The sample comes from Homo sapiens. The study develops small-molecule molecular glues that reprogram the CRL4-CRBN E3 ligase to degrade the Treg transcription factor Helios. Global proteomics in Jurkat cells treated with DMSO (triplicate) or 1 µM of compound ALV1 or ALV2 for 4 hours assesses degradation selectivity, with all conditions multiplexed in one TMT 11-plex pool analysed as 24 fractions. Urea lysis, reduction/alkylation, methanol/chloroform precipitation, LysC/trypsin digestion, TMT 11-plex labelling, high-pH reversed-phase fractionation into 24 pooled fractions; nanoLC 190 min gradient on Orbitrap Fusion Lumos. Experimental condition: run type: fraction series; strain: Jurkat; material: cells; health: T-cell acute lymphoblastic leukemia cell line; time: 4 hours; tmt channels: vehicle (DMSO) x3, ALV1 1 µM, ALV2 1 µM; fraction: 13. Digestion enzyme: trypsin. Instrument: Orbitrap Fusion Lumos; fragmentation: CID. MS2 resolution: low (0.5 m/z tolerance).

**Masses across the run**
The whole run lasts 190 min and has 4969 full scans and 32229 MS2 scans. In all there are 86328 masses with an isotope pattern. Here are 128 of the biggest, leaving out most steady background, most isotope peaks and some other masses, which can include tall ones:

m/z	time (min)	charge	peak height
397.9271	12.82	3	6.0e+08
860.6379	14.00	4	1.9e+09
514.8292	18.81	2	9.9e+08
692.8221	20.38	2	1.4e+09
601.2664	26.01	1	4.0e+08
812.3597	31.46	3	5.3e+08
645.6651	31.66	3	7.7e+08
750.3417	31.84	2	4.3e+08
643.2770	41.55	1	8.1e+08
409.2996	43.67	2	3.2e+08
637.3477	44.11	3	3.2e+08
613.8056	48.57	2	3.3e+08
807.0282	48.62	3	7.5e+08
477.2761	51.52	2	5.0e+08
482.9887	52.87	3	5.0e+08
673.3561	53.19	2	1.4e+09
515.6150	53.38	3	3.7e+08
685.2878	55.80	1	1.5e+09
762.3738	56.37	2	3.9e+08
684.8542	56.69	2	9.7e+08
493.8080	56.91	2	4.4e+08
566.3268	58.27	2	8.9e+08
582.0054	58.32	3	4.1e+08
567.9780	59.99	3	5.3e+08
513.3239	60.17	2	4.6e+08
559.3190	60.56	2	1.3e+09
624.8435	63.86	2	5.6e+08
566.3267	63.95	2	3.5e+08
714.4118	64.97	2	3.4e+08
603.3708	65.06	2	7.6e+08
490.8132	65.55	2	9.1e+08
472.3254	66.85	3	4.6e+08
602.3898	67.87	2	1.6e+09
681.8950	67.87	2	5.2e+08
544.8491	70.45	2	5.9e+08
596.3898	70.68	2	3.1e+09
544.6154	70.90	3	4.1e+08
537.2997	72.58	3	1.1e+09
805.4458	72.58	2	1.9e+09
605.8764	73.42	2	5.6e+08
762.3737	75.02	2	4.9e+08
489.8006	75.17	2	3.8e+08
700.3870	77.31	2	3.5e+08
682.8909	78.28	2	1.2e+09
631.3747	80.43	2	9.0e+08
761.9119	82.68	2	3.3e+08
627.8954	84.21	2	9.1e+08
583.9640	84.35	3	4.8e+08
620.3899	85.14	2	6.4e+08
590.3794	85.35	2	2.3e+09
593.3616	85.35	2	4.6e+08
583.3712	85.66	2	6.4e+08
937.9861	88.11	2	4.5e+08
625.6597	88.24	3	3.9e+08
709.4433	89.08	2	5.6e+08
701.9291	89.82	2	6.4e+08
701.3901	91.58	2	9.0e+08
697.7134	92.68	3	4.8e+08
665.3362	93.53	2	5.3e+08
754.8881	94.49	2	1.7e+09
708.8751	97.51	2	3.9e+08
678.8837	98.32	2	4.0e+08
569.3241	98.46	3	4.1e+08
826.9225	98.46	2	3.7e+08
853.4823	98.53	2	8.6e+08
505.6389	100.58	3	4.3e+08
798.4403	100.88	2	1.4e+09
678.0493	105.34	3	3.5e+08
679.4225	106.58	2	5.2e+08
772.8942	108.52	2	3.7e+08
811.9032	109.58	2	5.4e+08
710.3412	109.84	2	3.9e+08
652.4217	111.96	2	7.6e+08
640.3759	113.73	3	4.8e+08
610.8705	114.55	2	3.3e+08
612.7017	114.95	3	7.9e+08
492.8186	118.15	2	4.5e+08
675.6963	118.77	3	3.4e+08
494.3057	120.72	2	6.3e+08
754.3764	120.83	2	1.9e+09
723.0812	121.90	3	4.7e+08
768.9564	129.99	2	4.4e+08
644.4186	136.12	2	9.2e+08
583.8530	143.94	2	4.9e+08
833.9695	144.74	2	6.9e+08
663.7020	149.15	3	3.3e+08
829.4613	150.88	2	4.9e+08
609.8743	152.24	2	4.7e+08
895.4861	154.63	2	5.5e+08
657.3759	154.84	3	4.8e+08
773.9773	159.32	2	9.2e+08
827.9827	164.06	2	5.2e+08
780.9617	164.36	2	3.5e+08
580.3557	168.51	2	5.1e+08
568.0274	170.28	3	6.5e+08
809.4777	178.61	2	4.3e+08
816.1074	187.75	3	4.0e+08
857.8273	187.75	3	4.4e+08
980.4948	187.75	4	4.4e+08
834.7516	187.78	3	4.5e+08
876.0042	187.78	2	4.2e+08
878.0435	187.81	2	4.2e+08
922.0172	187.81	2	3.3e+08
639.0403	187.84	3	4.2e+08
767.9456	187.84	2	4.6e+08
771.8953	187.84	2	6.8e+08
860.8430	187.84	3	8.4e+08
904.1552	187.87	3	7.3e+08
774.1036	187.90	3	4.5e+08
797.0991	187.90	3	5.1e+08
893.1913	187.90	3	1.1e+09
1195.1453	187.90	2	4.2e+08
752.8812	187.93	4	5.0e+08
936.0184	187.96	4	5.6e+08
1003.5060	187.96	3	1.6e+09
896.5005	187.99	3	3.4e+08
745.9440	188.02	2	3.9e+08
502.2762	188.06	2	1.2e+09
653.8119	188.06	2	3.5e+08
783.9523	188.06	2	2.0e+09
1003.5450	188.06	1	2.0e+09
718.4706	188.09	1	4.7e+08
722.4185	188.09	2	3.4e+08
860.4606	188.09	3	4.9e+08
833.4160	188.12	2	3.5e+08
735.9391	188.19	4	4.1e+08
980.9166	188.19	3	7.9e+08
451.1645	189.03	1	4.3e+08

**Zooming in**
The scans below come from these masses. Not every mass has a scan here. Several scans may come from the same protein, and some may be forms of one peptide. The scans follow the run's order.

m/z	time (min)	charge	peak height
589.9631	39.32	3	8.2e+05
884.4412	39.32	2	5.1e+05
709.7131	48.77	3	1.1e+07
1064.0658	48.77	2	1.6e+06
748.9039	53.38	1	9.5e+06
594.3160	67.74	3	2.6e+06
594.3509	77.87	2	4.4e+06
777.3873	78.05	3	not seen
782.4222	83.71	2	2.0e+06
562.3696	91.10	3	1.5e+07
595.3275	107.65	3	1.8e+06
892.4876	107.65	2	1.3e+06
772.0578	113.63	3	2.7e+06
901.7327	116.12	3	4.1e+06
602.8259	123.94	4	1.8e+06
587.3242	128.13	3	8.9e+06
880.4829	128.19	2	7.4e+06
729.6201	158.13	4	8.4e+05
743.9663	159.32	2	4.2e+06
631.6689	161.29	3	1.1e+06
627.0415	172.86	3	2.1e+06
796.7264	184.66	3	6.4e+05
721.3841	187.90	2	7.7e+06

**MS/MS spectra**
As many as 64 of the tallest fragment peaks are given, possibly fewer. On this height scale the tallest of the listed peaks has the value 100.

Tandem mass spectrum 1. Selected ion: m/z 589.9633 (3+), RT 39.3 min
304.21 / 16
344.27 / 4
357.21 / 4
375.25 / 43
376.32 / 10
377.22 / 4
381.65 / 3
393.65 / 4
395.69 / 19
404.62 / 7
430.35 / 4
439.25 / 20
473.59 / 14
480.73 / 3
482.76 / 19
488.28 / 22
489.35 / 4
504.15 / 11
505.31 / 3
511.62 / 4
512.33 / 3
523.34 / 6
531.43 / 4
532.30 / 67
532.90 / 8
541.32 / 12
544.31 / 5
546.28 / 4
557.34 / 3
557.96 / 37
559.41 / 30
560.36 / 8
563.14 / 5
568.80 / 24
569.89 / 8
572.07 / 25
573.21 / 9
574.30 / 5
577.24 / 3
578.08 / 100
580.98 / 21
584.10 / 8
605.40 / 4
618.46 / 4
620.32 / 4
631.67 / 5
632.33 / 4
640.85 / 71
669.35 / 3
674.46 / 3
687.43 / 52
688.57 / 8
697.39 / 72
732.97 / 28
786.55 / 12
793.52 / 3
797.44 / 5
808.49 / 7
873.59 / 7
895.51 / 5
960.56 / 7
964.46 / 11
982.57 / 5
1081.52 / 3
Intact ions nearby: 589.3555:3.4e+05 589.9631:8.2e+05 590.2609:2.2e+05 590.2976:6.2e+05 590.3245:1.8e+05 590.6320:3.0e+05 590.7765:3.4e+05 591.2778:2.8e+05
Best match: [+229.1629]-DQM[+15.9949]STSSVQALAER, 99%
Labelled peaks: 304.21: y2, 344.27: y6^2+, 357.21: y3-18, 375.25: y3, 376.32: y3 isotope, 480.73: y9^2+, 482.76: b7-18^2+, 488.28: y4, 489.35: y4 isotope, 531.43: y10^2+, 532.30: b8-18^2+, 541.32: b8^2+ or y5-18, 559.41: y5, 560.36: y5 isotope, 605.40: b9^2+, 620.32: b3, 640.85: b10^2+, 687.43: y6, 688.57: y6 isotope, 697.39: b11^2+, 732.97: b12^2+, 786.55: y7, 797.44: b13^2+, 808.49: b5, 873.59: y8, 895.51: b6, 960.56: y9, 964.46: b7-18, 982.57: b7, 1081.52: b8

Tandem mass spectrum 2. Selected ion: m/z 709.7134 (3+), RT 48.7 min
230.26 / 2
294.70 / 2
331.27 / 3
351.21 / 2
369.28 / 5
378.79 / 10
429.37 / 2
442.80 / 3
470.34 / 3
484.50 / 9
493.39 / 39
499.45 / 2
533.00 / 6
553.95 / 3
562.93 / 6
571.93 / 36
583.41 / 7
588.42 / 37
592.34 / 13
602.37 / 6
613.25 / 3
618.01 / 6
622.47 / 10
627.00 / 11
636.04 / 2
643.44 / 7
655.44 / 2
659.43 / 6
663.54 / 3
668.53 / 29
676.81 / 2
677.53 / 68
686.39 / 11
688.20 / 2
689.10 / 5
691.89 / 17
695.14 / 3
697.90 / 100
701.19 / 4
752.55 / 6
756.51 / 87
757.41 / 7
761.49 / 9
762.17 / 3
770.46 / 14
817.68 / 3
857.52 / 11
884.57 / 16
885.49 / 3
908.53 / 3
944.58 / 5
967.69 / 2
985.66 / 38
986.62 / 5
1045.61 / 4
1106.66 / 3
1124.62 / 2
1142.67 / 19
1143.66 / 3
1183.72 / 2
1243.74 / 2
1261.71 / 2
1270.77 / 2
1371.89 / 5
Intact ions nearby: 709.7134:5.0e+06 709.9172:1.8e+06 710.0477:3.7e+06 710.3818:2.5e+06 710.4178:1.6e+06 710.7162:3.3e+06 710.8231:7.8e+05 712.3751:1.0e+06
Best match: [+229.1629]-TPASGLQTPTSTPAPGSATR, 99%
Labelled peaks: 294.70: y6^2+, 331.27: b1, 378.79: y8^2+ or b6^2+, 429.37: y9^2+, 493.39: b8^2+, 499.45: b3, 571.93: y12^2+, 583.41: b10-18^2+, 588.42: y6, 592.34: b10^2+, 622.47: y13^2+, 627.00: b11-18^2+, 636.04: b11^2+, 643.44: b5, 659.43: y7, 677.53: b12-18^2+ or y14-18^2+, 686.39: y14^2+ or b12^2+, 756.51: y8 or b6, 761.49: b14-18^2+, 770.46: b14^2+, 857.52: y9, 884.57: b7, 885.49: b7 isotope, 944.58: y10, 967.69: b8-18, 985.66: b8, 986.62: b8 isotope, 1045.61: y11, 1124.62: y12-18, 1142.67: y12, 1143.66: y12 isotope, 1183.72: b10, 1243.74: y13, 1270.77: b11

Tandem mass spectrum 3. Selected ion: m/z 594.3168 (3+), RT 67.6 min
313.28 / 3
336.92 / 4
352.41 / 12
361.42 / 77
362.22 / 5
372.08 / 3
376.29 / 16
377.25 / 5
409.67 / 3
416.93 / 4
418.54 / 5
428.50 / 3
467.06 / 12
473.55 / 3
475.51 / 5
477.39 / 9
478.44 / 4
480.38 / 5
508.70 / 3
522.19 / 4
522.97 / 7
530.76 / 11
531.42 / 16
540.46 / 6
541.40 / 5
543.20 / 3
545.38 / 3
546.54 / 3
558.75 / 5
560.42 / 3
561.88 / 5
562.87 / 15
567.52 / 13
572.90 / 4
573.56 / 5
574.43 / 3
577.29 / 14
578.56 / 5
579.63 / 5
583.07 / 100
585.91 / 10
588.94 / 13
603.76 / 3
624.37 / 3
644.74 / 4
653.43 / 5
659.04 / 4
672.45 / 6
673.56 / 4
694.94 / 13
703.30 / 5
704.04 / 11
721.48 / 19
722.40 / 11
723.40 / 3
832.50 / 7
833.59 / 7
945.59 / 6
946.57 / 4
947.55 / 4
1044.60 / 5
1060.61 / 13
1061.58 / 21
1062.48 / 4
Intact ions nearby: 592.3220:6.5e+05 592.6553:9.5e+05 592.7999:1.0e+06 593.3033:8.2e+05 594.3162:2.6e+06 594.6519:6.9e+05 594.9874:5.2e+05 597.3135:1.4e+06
Best match: [+229.1629]-TIDLC[+57.0215]NNPM[+15.9949]TK[+229.1629], 99%
Labelled peaks: 361.42: y4^2+, 376.29: y1, 377.25: y1 isotope, 477.39: y2, 530.76: b7^2+, 531.42: a3, 624.37: y3, 672.45: b4, 721.48: y4, 722.40: y4 isotope, 832.50: b5, 1060.61: b7

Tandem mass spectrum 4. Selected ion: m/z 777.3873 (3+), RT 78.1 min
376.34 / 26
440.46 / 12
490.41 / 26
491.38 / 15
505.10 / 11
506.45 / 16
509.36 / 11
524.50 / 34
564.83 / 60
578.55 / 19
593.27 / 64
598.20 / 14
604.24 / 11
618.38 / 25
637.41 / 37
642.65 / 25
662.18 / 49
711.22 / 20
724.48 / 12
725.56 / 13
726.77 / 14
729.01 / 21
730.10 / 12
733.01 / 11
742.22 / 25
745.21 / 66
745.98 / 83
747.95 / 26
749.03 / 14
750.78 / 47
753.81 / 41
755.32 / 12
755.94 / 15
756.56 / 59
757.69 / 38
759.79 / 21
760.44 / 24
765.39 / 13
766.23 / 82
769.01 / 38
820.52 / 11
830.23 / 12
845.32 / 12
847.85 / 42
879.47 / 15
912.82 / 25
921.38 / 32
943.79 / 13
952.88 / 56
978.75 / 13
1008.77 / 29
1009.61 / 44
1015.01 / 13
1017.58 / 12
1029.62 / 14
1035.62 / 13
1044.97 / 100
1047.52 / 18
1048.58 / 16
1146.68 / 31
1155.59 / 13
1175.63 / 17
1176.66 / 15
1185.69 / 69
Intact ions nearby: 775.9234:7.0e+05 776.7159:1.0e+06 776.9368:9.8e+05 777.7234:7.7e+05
Best match: [+229.1629]-ISENM[+15.9949]NLQFENQM[+15.9949]NK[+229.1629], 90%
Labelled peaks: 376.34: y1, 440.46: y5^2+, 490.41: y2, 505.10: y6^2+, 524.50: b7^2+, 578.55: y7^2+, 637.41: y3, 642.65: y8^2+, 662.18: b9^2+, 726.77: b10^2+, 755.94: y10^2+, 765.39: y4, 820.52: b5, 847.85: b12^2+, 879.47: y5, 921.38: b13^2+, 1029.62: b7-18, 1047.52: b7, 1155.59: y7, 1175.63: b8, 1176.66: b8 isotope

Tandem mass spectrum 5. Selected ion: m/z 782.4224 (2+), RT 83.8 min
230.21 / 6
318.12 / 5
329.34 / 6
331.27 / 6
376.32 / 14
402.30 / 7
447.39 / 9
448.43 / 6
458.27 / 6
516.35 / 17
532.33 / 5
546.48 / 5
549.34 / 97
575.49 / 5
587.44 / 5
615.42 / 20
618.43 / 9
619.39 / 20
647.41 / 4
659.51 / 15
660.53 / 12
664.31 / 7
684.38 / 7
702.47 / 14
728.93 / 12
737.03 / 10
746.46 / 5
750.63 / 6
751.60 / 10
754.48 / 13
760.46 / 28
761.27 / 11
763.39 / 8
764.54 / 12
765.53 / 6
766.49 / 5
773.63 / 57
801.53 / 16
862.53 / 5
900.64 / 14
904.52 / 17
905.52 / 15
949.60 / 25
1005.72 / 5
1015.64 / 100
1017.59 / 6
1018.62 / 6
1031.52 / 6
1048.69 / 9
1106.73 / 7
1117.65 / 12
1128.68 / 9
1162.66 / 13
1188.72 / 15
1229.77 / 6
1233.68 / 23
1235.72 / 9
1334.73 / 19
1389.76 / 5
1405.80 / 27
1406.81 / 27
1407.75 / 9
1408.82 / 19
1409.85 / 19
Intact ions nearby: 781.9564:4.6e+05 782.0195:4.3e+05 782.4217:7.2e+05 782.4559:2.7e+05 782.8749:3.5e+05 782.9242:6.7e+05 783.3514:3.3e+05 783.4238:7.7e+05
Best match: [+229.1629]-TANVSVVDLTC[+57.0215]R, 99%
Labelled peaks: 318.12: y2-17, 331.27: b1, 402.30: b2, 516.35: b3, 532.33: y4-17, 549.34: y4, 587.44: a4, 615.42: b4, 647.41: y5-17, 664.31: y5, 684.38: b5-18, 702.47: b5, 746.46: y6-17, 763.39: y6, 773.63: precursor-18^2+, 801.53: b6, 862.53: y7, 900.64: b7, 949.60: y8, 1015.64: b8, 1031.52: y9-17, 1048.69: y9, 1128.68: b9, 1162.66: y10, 1229.77: b10, 1233.68: y11, 1389.76: b11

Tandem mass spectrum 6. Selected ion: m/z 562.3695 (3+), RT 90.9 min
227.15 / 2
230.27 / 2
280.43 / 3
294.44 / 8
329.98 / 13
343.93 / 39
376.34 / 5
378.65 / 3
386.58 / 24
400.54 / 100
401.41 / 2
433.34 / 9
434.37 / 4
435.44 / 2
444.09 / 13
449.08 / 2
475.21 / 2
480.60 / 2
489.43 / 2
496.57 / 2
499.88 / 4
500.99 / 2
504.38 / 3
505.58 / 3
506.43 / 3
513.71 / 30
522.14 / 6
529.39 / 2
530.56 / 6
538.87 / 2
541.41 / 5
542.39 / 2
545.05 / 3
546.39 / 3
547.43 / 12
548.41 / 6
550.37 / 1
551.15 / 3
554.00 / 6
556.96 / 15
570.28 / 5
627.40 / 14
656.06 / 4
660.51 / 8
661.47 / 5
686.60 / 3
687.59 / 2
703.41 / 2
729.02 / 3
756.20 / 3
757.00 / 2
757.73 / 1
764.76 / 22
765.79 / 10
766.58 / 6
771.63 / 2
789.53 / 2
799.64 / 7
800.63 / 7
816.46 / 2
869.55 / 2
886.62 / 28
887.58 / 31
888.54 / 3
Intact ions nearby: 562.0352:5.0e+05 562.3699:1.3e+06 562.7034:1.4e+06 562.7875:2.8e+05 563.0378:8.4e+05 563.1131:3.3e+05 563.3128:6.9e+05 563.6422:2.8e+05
Best match: [+229.1629]-K[+229.1629]VIPELNGK[+229.1629], 99%
Labelled peaks: 343.93: b2^2+, 376.34: y1, 400.54: b3^2+, 433.34: y2, 434.37: y2 isotope, 444.09: y6^2+, 513.71: b5^2+, 529.39: y3-18, 547.43: y3, 627.40: b7^2+, 660.51: y4, 686.60: b2, 789.53: y5, 799.64: b3, 869.55: y6-17, 886.62: y6

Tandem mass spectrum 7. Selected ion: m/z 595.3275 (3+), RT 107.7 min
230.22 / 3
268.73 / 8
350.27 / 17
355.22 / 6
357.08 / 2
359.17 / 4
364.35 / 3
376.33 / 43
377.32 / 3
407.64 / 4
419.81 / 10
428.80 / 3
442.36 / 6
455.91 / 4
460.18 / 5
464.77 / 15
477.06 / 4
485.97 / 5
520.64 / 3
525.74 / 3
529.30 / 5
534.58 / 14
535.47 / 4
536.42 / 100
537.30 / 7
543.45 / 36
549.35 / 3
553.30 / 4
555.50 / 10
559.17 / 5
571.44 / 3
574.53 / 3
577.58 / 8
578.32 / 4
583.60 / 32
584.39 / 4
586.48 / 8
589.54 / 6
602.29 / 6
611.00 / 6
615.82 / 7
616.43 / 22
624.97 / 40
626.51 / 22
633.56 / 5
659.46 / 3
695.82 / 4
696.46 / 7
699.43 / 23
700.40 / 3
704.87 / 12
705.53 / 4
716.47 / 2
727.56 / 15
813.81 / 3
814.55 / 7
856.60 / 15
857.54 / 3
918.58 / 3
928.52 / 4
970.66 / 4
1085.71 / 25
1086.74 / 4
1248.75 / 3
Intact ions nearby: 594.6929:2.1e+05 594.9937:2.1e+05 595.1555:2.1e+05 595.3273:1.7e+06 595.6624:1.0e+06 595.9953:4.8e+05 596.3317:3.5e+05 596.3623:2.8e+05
Best match: [+229.1629]-VILATENDYC[+57.0215]K[+229.1629], 99%
Labelled peaks: 268.73: y2^2+, 350.27: y3^2+, 364.35: b5^2+, 376.33: y1, 377.32: y1 isotope, 419.81: b6-18^2+, 428.80: b6^2+, 442.36: b2, 464.77: y5^2+, 485.97: b7^2+, 529.30: y6^2+, 534.58: b8-18^2+, 536.42: y2, 537.30: y2 isotope, 543.45: b8^2+, 555.50: b3, 624.97: b9^2+, 626.51: b4, 699.43: y3, 700.40: y3 isotope, 704.87: b10^2+, 727.56: b5, 814.55: y4, 856.60: b6, 857.54: b6 isotope, 928.52: y5, 970.66: b7, 1085.71: b8, 1086.74: b8 isotope, 1248.75: b9

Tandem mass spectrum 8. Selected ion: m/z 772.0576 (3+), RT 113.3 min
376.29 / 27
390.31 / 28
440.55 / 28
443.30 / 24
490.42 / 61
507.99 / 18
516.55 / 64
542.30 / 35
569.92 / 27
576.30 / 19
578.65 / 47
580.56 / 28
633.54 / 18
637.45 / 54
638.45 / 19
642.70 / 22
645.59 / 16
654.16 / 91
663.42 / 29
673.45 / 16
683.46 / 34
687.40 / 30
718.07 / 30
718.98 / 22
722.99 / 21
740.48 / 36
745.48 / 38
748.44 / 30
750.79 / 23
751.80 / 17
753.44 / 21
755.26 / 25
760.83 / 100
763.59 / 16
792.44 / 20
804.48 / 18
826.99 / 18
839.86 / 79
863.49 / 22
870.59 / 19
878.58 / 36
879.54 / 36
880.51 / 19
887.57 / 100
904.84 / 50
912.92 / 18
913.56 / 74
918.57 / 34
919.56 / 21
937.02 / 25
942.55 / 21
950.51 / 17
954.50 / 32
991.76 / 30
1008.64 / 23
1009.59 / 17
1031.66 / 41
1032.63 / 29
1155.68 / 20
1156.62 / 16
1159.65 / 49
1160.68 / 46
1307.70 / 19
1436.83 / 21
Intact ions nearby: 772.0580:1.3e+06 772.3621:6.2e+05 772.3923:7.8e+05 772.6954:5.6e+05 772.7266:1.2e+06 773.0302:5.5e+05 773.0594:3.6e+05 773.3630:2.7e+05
Against scan 4, the neutral mass is about 15.99 Da lighter. Shared peaks include scan 4's y1, y2, y3, y5, y5^2+, y7, y7^2+ and y8^2+. Moved by the same mass, divided by the ion's charge: that scan's b5 to 804.48, b7 to 1031.66, b7^2+ to 516.55, b8 to 1159.65, b9^2+ to 654.16.
Best match: [+229.1629]-ISENMNLQFENQM[+15.9949]NK[+229.1629], 99%
Labelled peaks: 376.29: y1, 440.55: y5^2+, 490.42: y2, 516.55: b7^2+, 578.65: y7^2+, 580.56: b8^2+, 633.54: y8-18^2+, 637.45: y3, 638.45: y3 isotope, 642.70: y8^2+, 654.16: b9^2+, 673.45: b4, 748.44: y4-17, 804.48: b5, 839.86: b12^2+, 878.58: y12^2+, 879.54: y5, 880.51: y5 isotope, 912.92: b13^2+, 918.57: b6, 919.56: b6 isotope, 1008.64: y6, 1009.59: y6 isotope, 1031.66: b7, 1032.63: b7 isotope, 1155.68: y7, 1156.62: y7 isotope, 1159.65: b8, 1160.68: b8 isotope

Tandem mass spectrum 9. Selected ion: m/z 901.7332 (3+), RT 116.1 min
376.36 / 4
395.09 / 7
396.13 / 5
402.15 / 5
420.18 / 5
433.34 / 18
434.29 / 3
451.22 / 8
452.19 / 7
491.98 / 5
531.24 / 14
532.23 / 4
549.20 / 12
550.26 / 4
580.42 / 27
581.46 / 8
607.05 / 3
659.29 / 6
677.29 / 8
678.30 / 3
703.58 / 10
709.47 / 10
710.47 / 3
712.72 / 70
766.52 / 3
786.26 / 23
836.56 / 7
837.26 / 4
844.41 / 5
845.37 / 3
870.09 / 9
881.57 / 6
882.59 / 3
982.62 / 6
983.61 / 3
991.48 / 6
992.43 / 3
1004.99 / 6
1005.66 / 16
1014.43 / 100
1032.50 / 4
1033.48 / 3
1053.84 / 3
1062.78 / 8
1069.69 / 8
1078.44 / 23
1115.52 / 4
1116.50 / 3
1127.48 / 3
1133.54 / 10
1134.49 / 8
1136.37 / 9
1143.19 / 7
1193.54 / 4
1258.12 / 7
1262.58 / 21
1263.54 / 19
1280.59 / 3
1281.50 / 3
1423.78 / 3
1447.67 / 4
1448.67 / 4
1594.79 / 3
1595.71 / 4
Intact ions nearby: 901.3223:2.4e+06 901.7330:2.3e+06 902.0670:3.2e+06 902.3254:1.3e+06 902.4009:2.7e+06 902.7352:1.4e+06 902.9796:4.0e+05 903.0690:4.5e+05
Best match: unknown

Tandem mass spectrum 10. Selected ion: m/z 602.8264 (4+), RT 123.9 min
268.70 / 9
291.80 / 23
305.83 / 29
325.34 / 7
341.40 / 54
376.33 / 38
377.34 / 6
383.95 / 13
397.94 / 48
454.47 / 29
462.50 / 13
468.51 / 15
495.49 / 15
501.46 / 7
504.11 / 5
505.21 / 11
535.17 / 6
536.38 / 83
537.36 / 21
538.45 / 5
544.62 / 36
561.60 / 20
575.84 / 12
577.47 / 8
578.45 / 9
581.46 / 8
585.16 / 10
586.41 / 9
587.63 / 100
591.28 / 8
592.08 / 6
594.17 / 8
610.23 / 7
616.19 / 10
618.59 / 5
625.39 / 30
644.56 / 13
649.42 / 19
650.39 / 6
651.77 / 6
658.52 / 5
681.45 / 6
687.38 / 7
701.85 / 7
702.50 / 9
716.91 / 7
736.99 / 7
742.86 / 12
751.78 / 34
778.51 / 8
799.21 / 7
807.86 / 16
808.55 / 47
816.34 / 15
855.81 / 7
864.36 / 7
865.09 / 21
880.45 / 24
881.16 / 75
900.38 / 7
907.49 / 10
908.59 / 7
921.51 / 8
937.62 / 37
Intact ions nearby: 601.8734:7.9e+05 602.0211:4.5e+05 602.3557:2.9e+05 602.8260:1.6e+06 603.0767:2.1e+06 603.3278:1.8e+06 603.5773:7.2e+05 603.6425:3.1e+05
Best match: [+229.1629]-GWHAIIVDGHSVEELC[+57.0215]K[+229.1629], 99%
Labelled peaks: 268.70: y2^2+, 305.83: b3^2+, 325.34: y3^2+, 341.40: b4^2+, 376.33: y1, 377.34: y1 isotope, 397.94: b5^2+, 454.47: b6^2+ or y5^2+, 468.51: y10^3+ or b11^3+, 536.38: y2, 537.36: y2 isotope, 544.62: b13^3+, 561.60: b8^2+, 587.63: b14^3+, 610.23: b3, 616.19: y8^2+, 625.39: b15^3+, 644.56: y9^2+, 649.42: y3, 650.39: y3 isotope, 658.52: b10^2+, 681.45: b4, 751.78: b12^2+ or y11^2+, 778.51: y4, 807.86: y12^2+, 816.34: b13^2+, 880.45: b14^2+, 907.49: y5 or b6

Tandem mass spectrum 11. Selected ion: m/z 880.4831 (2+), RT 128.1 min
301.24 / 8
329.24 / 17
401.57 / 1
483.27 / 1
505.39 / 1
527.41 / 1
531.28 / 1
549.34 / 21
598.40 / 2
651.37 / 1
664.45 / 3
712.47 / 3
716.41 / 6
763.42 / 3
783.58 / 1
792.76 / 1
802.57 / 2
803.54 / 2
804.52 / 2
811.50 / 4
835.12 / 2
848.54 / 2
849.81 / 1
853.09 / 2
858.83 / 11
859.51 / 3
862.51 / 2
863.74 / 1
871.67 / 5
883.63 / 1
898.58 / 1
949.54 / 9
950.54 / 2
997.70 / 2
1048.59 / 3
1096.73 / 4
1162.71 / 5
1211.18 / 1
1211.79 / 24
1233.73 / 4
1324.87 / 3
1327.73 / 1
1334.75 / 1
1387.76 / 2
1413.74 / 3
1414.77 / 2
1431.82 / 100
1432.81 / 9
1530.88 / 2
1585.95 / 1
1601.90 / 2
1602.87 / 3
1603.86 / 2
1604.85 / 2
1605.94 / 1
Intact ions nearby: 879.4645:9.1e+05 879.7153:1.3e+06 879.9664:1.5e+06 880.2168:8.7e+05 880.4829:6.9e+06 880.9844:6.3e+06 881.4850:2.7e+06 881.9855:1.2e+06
Compared with scan 5, this peptide measures about 196.12 Da heavier. Recurring here: that scan's y4, y5, y6, y7, y8, y9, y10 and y11. Moved by the same mass: scan 5's b1 to 527.41 (b3 here), b2 to 598.40 (b4 here), b3 to 712.47 (b5 here), b4 to 811.50 (b6 here), b5 to 898.58 (b7 here).
Best match: [+229.1629]-VPTANVSVVDLTC[+57.0215]R, 99%
Labelled peaks: 301.24: a1, 329.24: b1, 527.41: b3, 549.34: y4, 598.40: b4, 664.45: y5, 712.47: b5, 716.41: y13^2+, 763.42: y6, 811.50: b6, 862.51: y7, 871.67: precursor-18^2+, 898.58: b7, 949.54: y8, 950.54: y8 isotope, 997.70: b8, 1048.59: y9, 1096.73: b9, 1162.71: y10, 1211.79: b10, 1233.73: y11, 1324.87: b11, 1413.74: y13-18, 1431.82: y13, 1432.81: y13 isotope, 1585.95: b13

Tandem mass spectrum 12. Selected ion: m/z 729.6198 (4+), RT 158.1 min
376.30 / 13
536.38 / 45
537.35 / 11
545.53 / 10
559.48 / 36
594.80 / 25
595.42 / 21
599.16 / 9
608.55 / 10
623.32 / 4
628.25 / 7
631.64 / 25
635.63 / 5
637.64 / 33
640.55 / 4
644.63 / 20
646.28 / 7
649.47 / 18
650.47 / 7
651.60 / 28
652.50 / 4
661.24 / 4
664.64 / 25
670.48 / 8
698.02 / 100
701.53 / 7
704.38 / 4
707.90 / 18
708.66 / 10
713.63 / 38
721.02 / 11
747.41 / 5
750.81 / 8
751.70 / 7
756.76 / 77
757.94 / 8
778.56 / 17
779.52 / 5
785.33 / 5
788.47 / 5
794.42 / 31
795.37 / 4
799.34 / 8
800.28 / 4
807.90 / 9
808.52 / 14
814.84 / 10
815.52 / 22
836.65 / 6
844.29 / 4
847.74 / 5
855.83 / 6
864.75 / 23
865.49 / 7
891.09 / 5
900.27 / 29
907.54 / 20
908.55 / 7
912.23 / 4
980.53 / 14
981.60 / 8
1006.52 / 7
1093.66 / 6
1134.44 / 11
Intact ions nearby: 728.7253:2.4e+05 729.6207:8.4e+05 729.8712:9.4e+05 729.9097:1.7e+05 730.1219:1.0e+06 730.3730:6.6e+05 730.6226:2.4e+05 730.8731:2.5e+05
Compared with scan 10, this peptide measures about 507.17 Da heavier. Recurring here: scan 10's y1, y2, y3, y4, y9^2+ and y12^2+. Shifted by that mass, divided by the ion's charge: that scan's b3^2+ to 559.48 (b7^2+ here), b4^2+ to 594.80 (b8^2+ here), b5^2+ to 651.60 (b9^2+ here), b8^2+ to 814.84 (b12^2+ here), b10^2+ to 912.23 (b14^2+ here).
Best match: [+229.1629]-C[+57.0215]EAFGWHAIIVDGHSVEELC[+57.0215]K[+229.1629], 99%
Labelled peaks: 376.30: y1, 536.38: y2, 537.35: y2 isotope, 559.48: b7^2+, 594.80: b8^2+, 608.55: b14^3+, 637.64: b15^3+, 644.63: y9^2+, 649.47: y3, 650.47: y3 isotope, 651.60: b9^2+, 707.90: b10^2+, 713.63: b17^3+, 756.76: b18^3+, 778.56: y4, 779.52: y4 isotope, 794.42: b5, 795.37: b5 isotope, 807.90: y12^2+, 814.84: b12^2+, 864.75: y13^2+, 900.27: y14^2+, 907.54: y5, 908.55: y5 isotope, 912.23: b14^2+, 980.53: b6, 981.60: b6 isotope, 1006.52: y6, 1093.66: y7, 1134.44: b18^2+

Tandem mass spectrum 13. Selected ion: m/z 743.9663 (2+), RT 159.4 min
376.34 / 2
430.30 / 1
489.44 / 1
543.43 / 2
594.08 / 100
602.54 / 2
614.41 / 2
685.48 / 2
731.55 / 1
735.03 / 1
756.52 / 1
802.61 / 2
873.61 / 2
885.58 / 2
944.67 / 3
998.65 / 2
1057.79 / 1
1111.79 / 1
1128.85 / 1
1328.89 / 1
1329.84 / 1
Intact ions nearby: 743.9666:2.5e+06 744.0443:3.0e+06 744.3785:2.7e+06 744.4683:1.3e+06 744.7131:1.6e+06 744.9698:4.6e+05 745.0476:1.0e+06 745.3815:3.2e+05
Best match: [+229.1629]-EALAAAELLK[+229.1629], 99%
Labelled peaks: 376.34: y1, 430.30: b2, 489.44: y2, 543.43: b3, 602.54: y3, 614.41: b4, 685.48: b5, 731.55: y4, 756.52: b6, 873.61: y6, 885.58: b7, 944.67: y7, 998.65: b8

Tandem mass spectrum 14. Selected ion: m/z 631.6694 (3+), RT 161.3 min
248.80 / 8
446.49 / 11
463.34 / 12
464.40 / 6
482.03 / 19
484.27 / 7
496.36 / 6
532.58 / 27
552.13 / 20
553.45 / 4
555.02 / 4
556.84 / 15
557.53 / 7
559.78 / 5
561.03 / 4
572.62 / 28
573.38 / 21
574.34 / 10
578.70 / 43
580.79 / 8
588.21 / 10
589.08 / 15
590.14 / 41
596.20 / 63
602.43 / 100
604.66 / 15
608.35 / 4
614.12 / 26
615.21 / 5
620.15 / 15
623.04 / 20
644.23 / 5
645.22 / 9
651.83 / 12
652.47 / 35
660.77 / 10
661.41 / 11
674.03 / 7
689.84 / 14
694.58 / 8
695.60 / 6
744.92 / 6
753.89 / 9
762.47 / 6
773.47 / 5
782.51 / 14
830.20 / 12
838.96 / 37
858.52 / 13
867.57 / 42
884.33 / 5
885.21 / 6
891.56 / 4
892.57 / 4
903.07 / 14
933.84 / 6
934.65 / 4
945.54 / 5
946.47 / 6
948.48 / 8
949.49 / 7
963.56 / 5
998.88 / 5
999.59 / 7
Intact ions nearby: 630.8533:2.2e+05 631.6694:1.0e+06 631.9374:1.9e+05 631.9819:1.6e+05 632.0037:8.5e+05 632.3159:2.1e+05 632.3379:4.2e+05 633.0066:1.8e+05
Best match: [+229.1629]-QAFTDVATGSLGQGLGAA, 60%; another sequence or form, 40%
Labelled peaks: 604.66: b10^2+, 651.83: b11-18^2+, 660.77: b11^2+, 689.84: b12^2+, 753.89: b13^2+, 773.47: y9, 891.56: b6, 945.54: b7-17

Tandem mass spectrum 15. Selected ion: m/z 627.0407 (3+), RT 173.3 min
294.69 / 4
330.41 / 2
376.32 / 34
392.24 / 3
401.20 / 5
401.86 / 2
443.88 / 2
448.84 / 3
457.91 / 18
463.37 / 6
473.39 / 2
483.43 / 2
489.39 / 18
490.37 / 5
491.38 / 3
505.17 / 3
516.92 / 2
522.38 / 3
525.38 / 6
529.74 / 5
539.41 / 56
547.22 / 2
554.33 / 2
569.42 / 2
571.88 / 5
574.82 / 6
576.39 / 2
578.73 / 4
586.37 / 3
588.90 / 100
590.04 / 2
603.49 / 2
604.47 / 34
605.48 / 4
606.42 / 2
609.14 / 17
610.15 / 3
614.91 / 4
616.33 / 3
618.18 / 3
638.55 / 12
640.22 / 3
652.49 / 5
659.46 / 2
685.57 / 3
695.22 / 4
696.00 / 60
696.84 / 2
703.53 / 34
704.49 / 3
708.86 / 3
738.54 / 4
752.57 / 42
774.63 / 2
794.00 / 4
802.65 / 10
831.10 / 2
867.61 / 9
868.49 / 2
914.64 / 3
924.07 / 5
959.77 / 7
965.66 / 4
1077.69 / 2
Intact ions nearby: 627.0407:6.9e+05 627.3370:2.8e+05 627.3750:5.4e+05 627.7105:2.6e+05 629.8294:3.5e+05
Best match: [+229.1629]-YHISALYVVDLK[+229.1629], 99%
Labelled peaks: 376.32: y1, 457.91: b6^2+, 489.39: y2, 490.37: y2 isotope, 539.41: b7^2+, 588.90: b8^2+, 604.47: y3, 605.48: y3 isotope, 638.55: b9^2+, 685.57: y4-18, 696.00: b10^2+, 703.53: y4, 704.49: y4 isotope, 752.57: b11^2+, 802.65: y5, 914.64: b6, 965.66: y6, 1077.69: b7

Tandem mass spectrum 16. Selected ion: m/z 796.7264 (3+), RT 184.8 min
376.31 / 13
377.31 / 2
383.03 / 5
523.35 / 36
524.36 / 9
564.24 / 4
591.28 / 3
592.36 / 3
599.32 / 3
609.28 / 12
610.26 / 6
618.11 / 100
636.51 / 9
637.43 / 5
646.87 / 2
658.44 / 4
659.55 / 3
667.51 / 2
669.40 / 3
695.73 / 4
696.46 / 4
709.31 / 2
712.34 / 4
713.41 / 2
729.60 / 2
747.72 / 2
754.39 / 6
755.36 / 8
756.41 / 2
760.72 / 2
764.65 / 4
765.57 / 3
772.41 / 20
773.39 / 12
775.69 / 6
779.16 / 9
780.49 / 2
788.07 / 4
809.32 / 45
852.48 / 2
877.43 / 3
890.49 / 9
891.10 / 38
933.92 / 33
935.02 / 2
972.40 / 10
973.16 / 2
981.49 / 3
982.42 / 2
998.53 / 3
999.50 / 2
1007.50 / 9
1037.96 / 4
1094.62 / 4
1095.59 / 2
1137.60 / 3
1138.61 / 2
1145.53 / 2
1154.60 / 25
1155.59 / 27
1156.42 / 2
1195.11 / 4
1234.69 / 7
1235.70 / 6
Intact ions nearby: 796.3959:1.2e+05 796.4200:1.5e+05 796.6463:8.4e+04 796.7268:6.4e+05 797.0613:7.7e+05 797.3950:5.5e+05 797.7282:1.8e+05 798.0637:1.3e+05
Best match: NSLMYYPEGVPDEEQLFK[+229.1629], 99%
Labelled peaks: 376.31: y1, 377.31: y1 isotope, 523.35: y2, 524.36: y2 isotope, 591.28: b5-18, 609.28: b5, 610.26: b5 isotope, 618.11: y8^2+, 636.51: y3, 637.43: y3 isotope, 667.51: y9^2+, 754.39: b6-18, 755.36: b6-17, 756.41: b6-17 isotope, 764.65: y4, 772.41: b6, 773.39: b6 isotope, 809.32: y12^2+, 890.49: y13^2+, 972.40: y14^2+, 998.53: b8, 999.50: b8 isotope, 1154.60: b10, 1234.69: y8, 1235.70: y8 isotope

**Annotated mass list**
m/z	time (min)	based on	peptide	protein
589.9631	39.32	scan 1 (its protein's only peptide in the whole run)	[+229.1629]-DQM[+15.9949]STSSVQALAER	STX6 (rests on one peptide)
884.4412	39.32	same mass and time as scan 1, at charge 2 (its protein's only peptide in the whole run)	[+229.1629]-DQM[+15.9949]STSSVQALAER	STX6 (rests on one peptide)
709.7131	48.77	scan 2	[+229.1629]-TPASGLQTPTSTPAPGSATR	ESS2
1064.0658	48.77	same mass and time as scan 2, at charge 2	[+229.1629]-TPASGLQTPTSTPAPGSATR	ESS2
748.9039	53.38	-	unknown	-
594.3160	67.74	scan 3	[+229.1629]-TIDLC[+57.0215]NNPM[+15.9949]TK[+229.1629]	UGGT1
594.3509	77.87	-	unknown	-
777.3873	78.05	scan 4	[+229.1629]-ISENM[+15.9949]NLQFENQM[+15.9949]NK[+229.1629]	CCAR1
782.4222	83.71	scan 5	[+229.1629]-TANVSVVDLTC[+57.0215]R	GAPDH
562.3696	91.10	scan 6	[+229.1629]-K[+229.1629]VIPELNGK[+229.1629]	GAPDH
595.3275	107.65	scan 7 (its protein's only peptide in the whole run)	[+229.1629]-VILATENDYC[+57.0215]K[+229.1629]	ZMAT3 (rests on one peptide)
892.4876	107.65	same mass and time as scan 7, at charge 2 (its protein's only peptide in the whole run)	[+229.1629]-VILATENDYC[+57.0215]K[+229.1629]	ZMAT3 (rests on one peptide)
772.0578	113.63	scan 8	[+229.1629]-ISENMNLQFENQM[+15.9949]NK[+229.1629]	CCAR1
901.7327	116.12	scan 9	unknown	-
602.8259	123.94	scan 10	[+229.1629]-GWHAIIVDGHSVEELC[+57.0215]K[+229.1629]	TKT
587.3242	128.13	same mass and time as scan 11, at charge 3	[+229.1629]-VPTANVSVVDLTC[+57.0215]R	GAPDH
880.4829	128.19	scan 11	[+229.1629]-VPTANVSVVDLTC[+57.0215]R	GAPDH
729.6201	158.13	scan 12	[+229.1629]-C[+57.0215]EAFGWHAIIVDGHSVEELC[+57.0215]K[+229.1629]	TKT
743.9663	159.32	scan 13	[+229.1629]-EALAAAELLK[+229.1629]	TKT
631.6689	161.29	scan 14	[+229.1629]-QAFTDVATGSLGQGLGAA (uncertain)	TKT, if the peptide is right
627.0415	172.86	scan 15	[+229.1629]-YHISALYVVDLK[+229.1629]	UGGT1 (or a close relative)
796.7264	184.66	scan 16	NSLMYYPEGVPDEEQLFK[+229.1629]	ESS2
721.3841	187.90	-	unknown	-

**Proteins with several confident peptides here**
- Scans 2 and 16: 2 peptides of Splicing factor ESS-2 homolog (ESS2, Q96DF8). These scans cover residues 222-239 and 430-449 of its 476 residues.
- Scans 3 and 15: 2 peptides of UDP-glucose:glycoprotein glucosyltransferase 1 (UGGT1, Q9NYU2). These scans cover residues 1412-1423 and 1489-1499 of its 1555 residues. 1 of the peptides could also come from a close relative.
- Scans 5, 6 and 11: 3 peptides of Glyceraldehyde-3-phosphate dehydrogenase (GAPDH, P04406). These scans cover residues 219-227 and 235-248 of its 335 residues.
- Scans 10, 12 and 13: 3 peptides of Transketolase (TKT, P29401). These scans cover residues 206-226 and 514-523 of its 623 residues. Scan 14 may belong here too.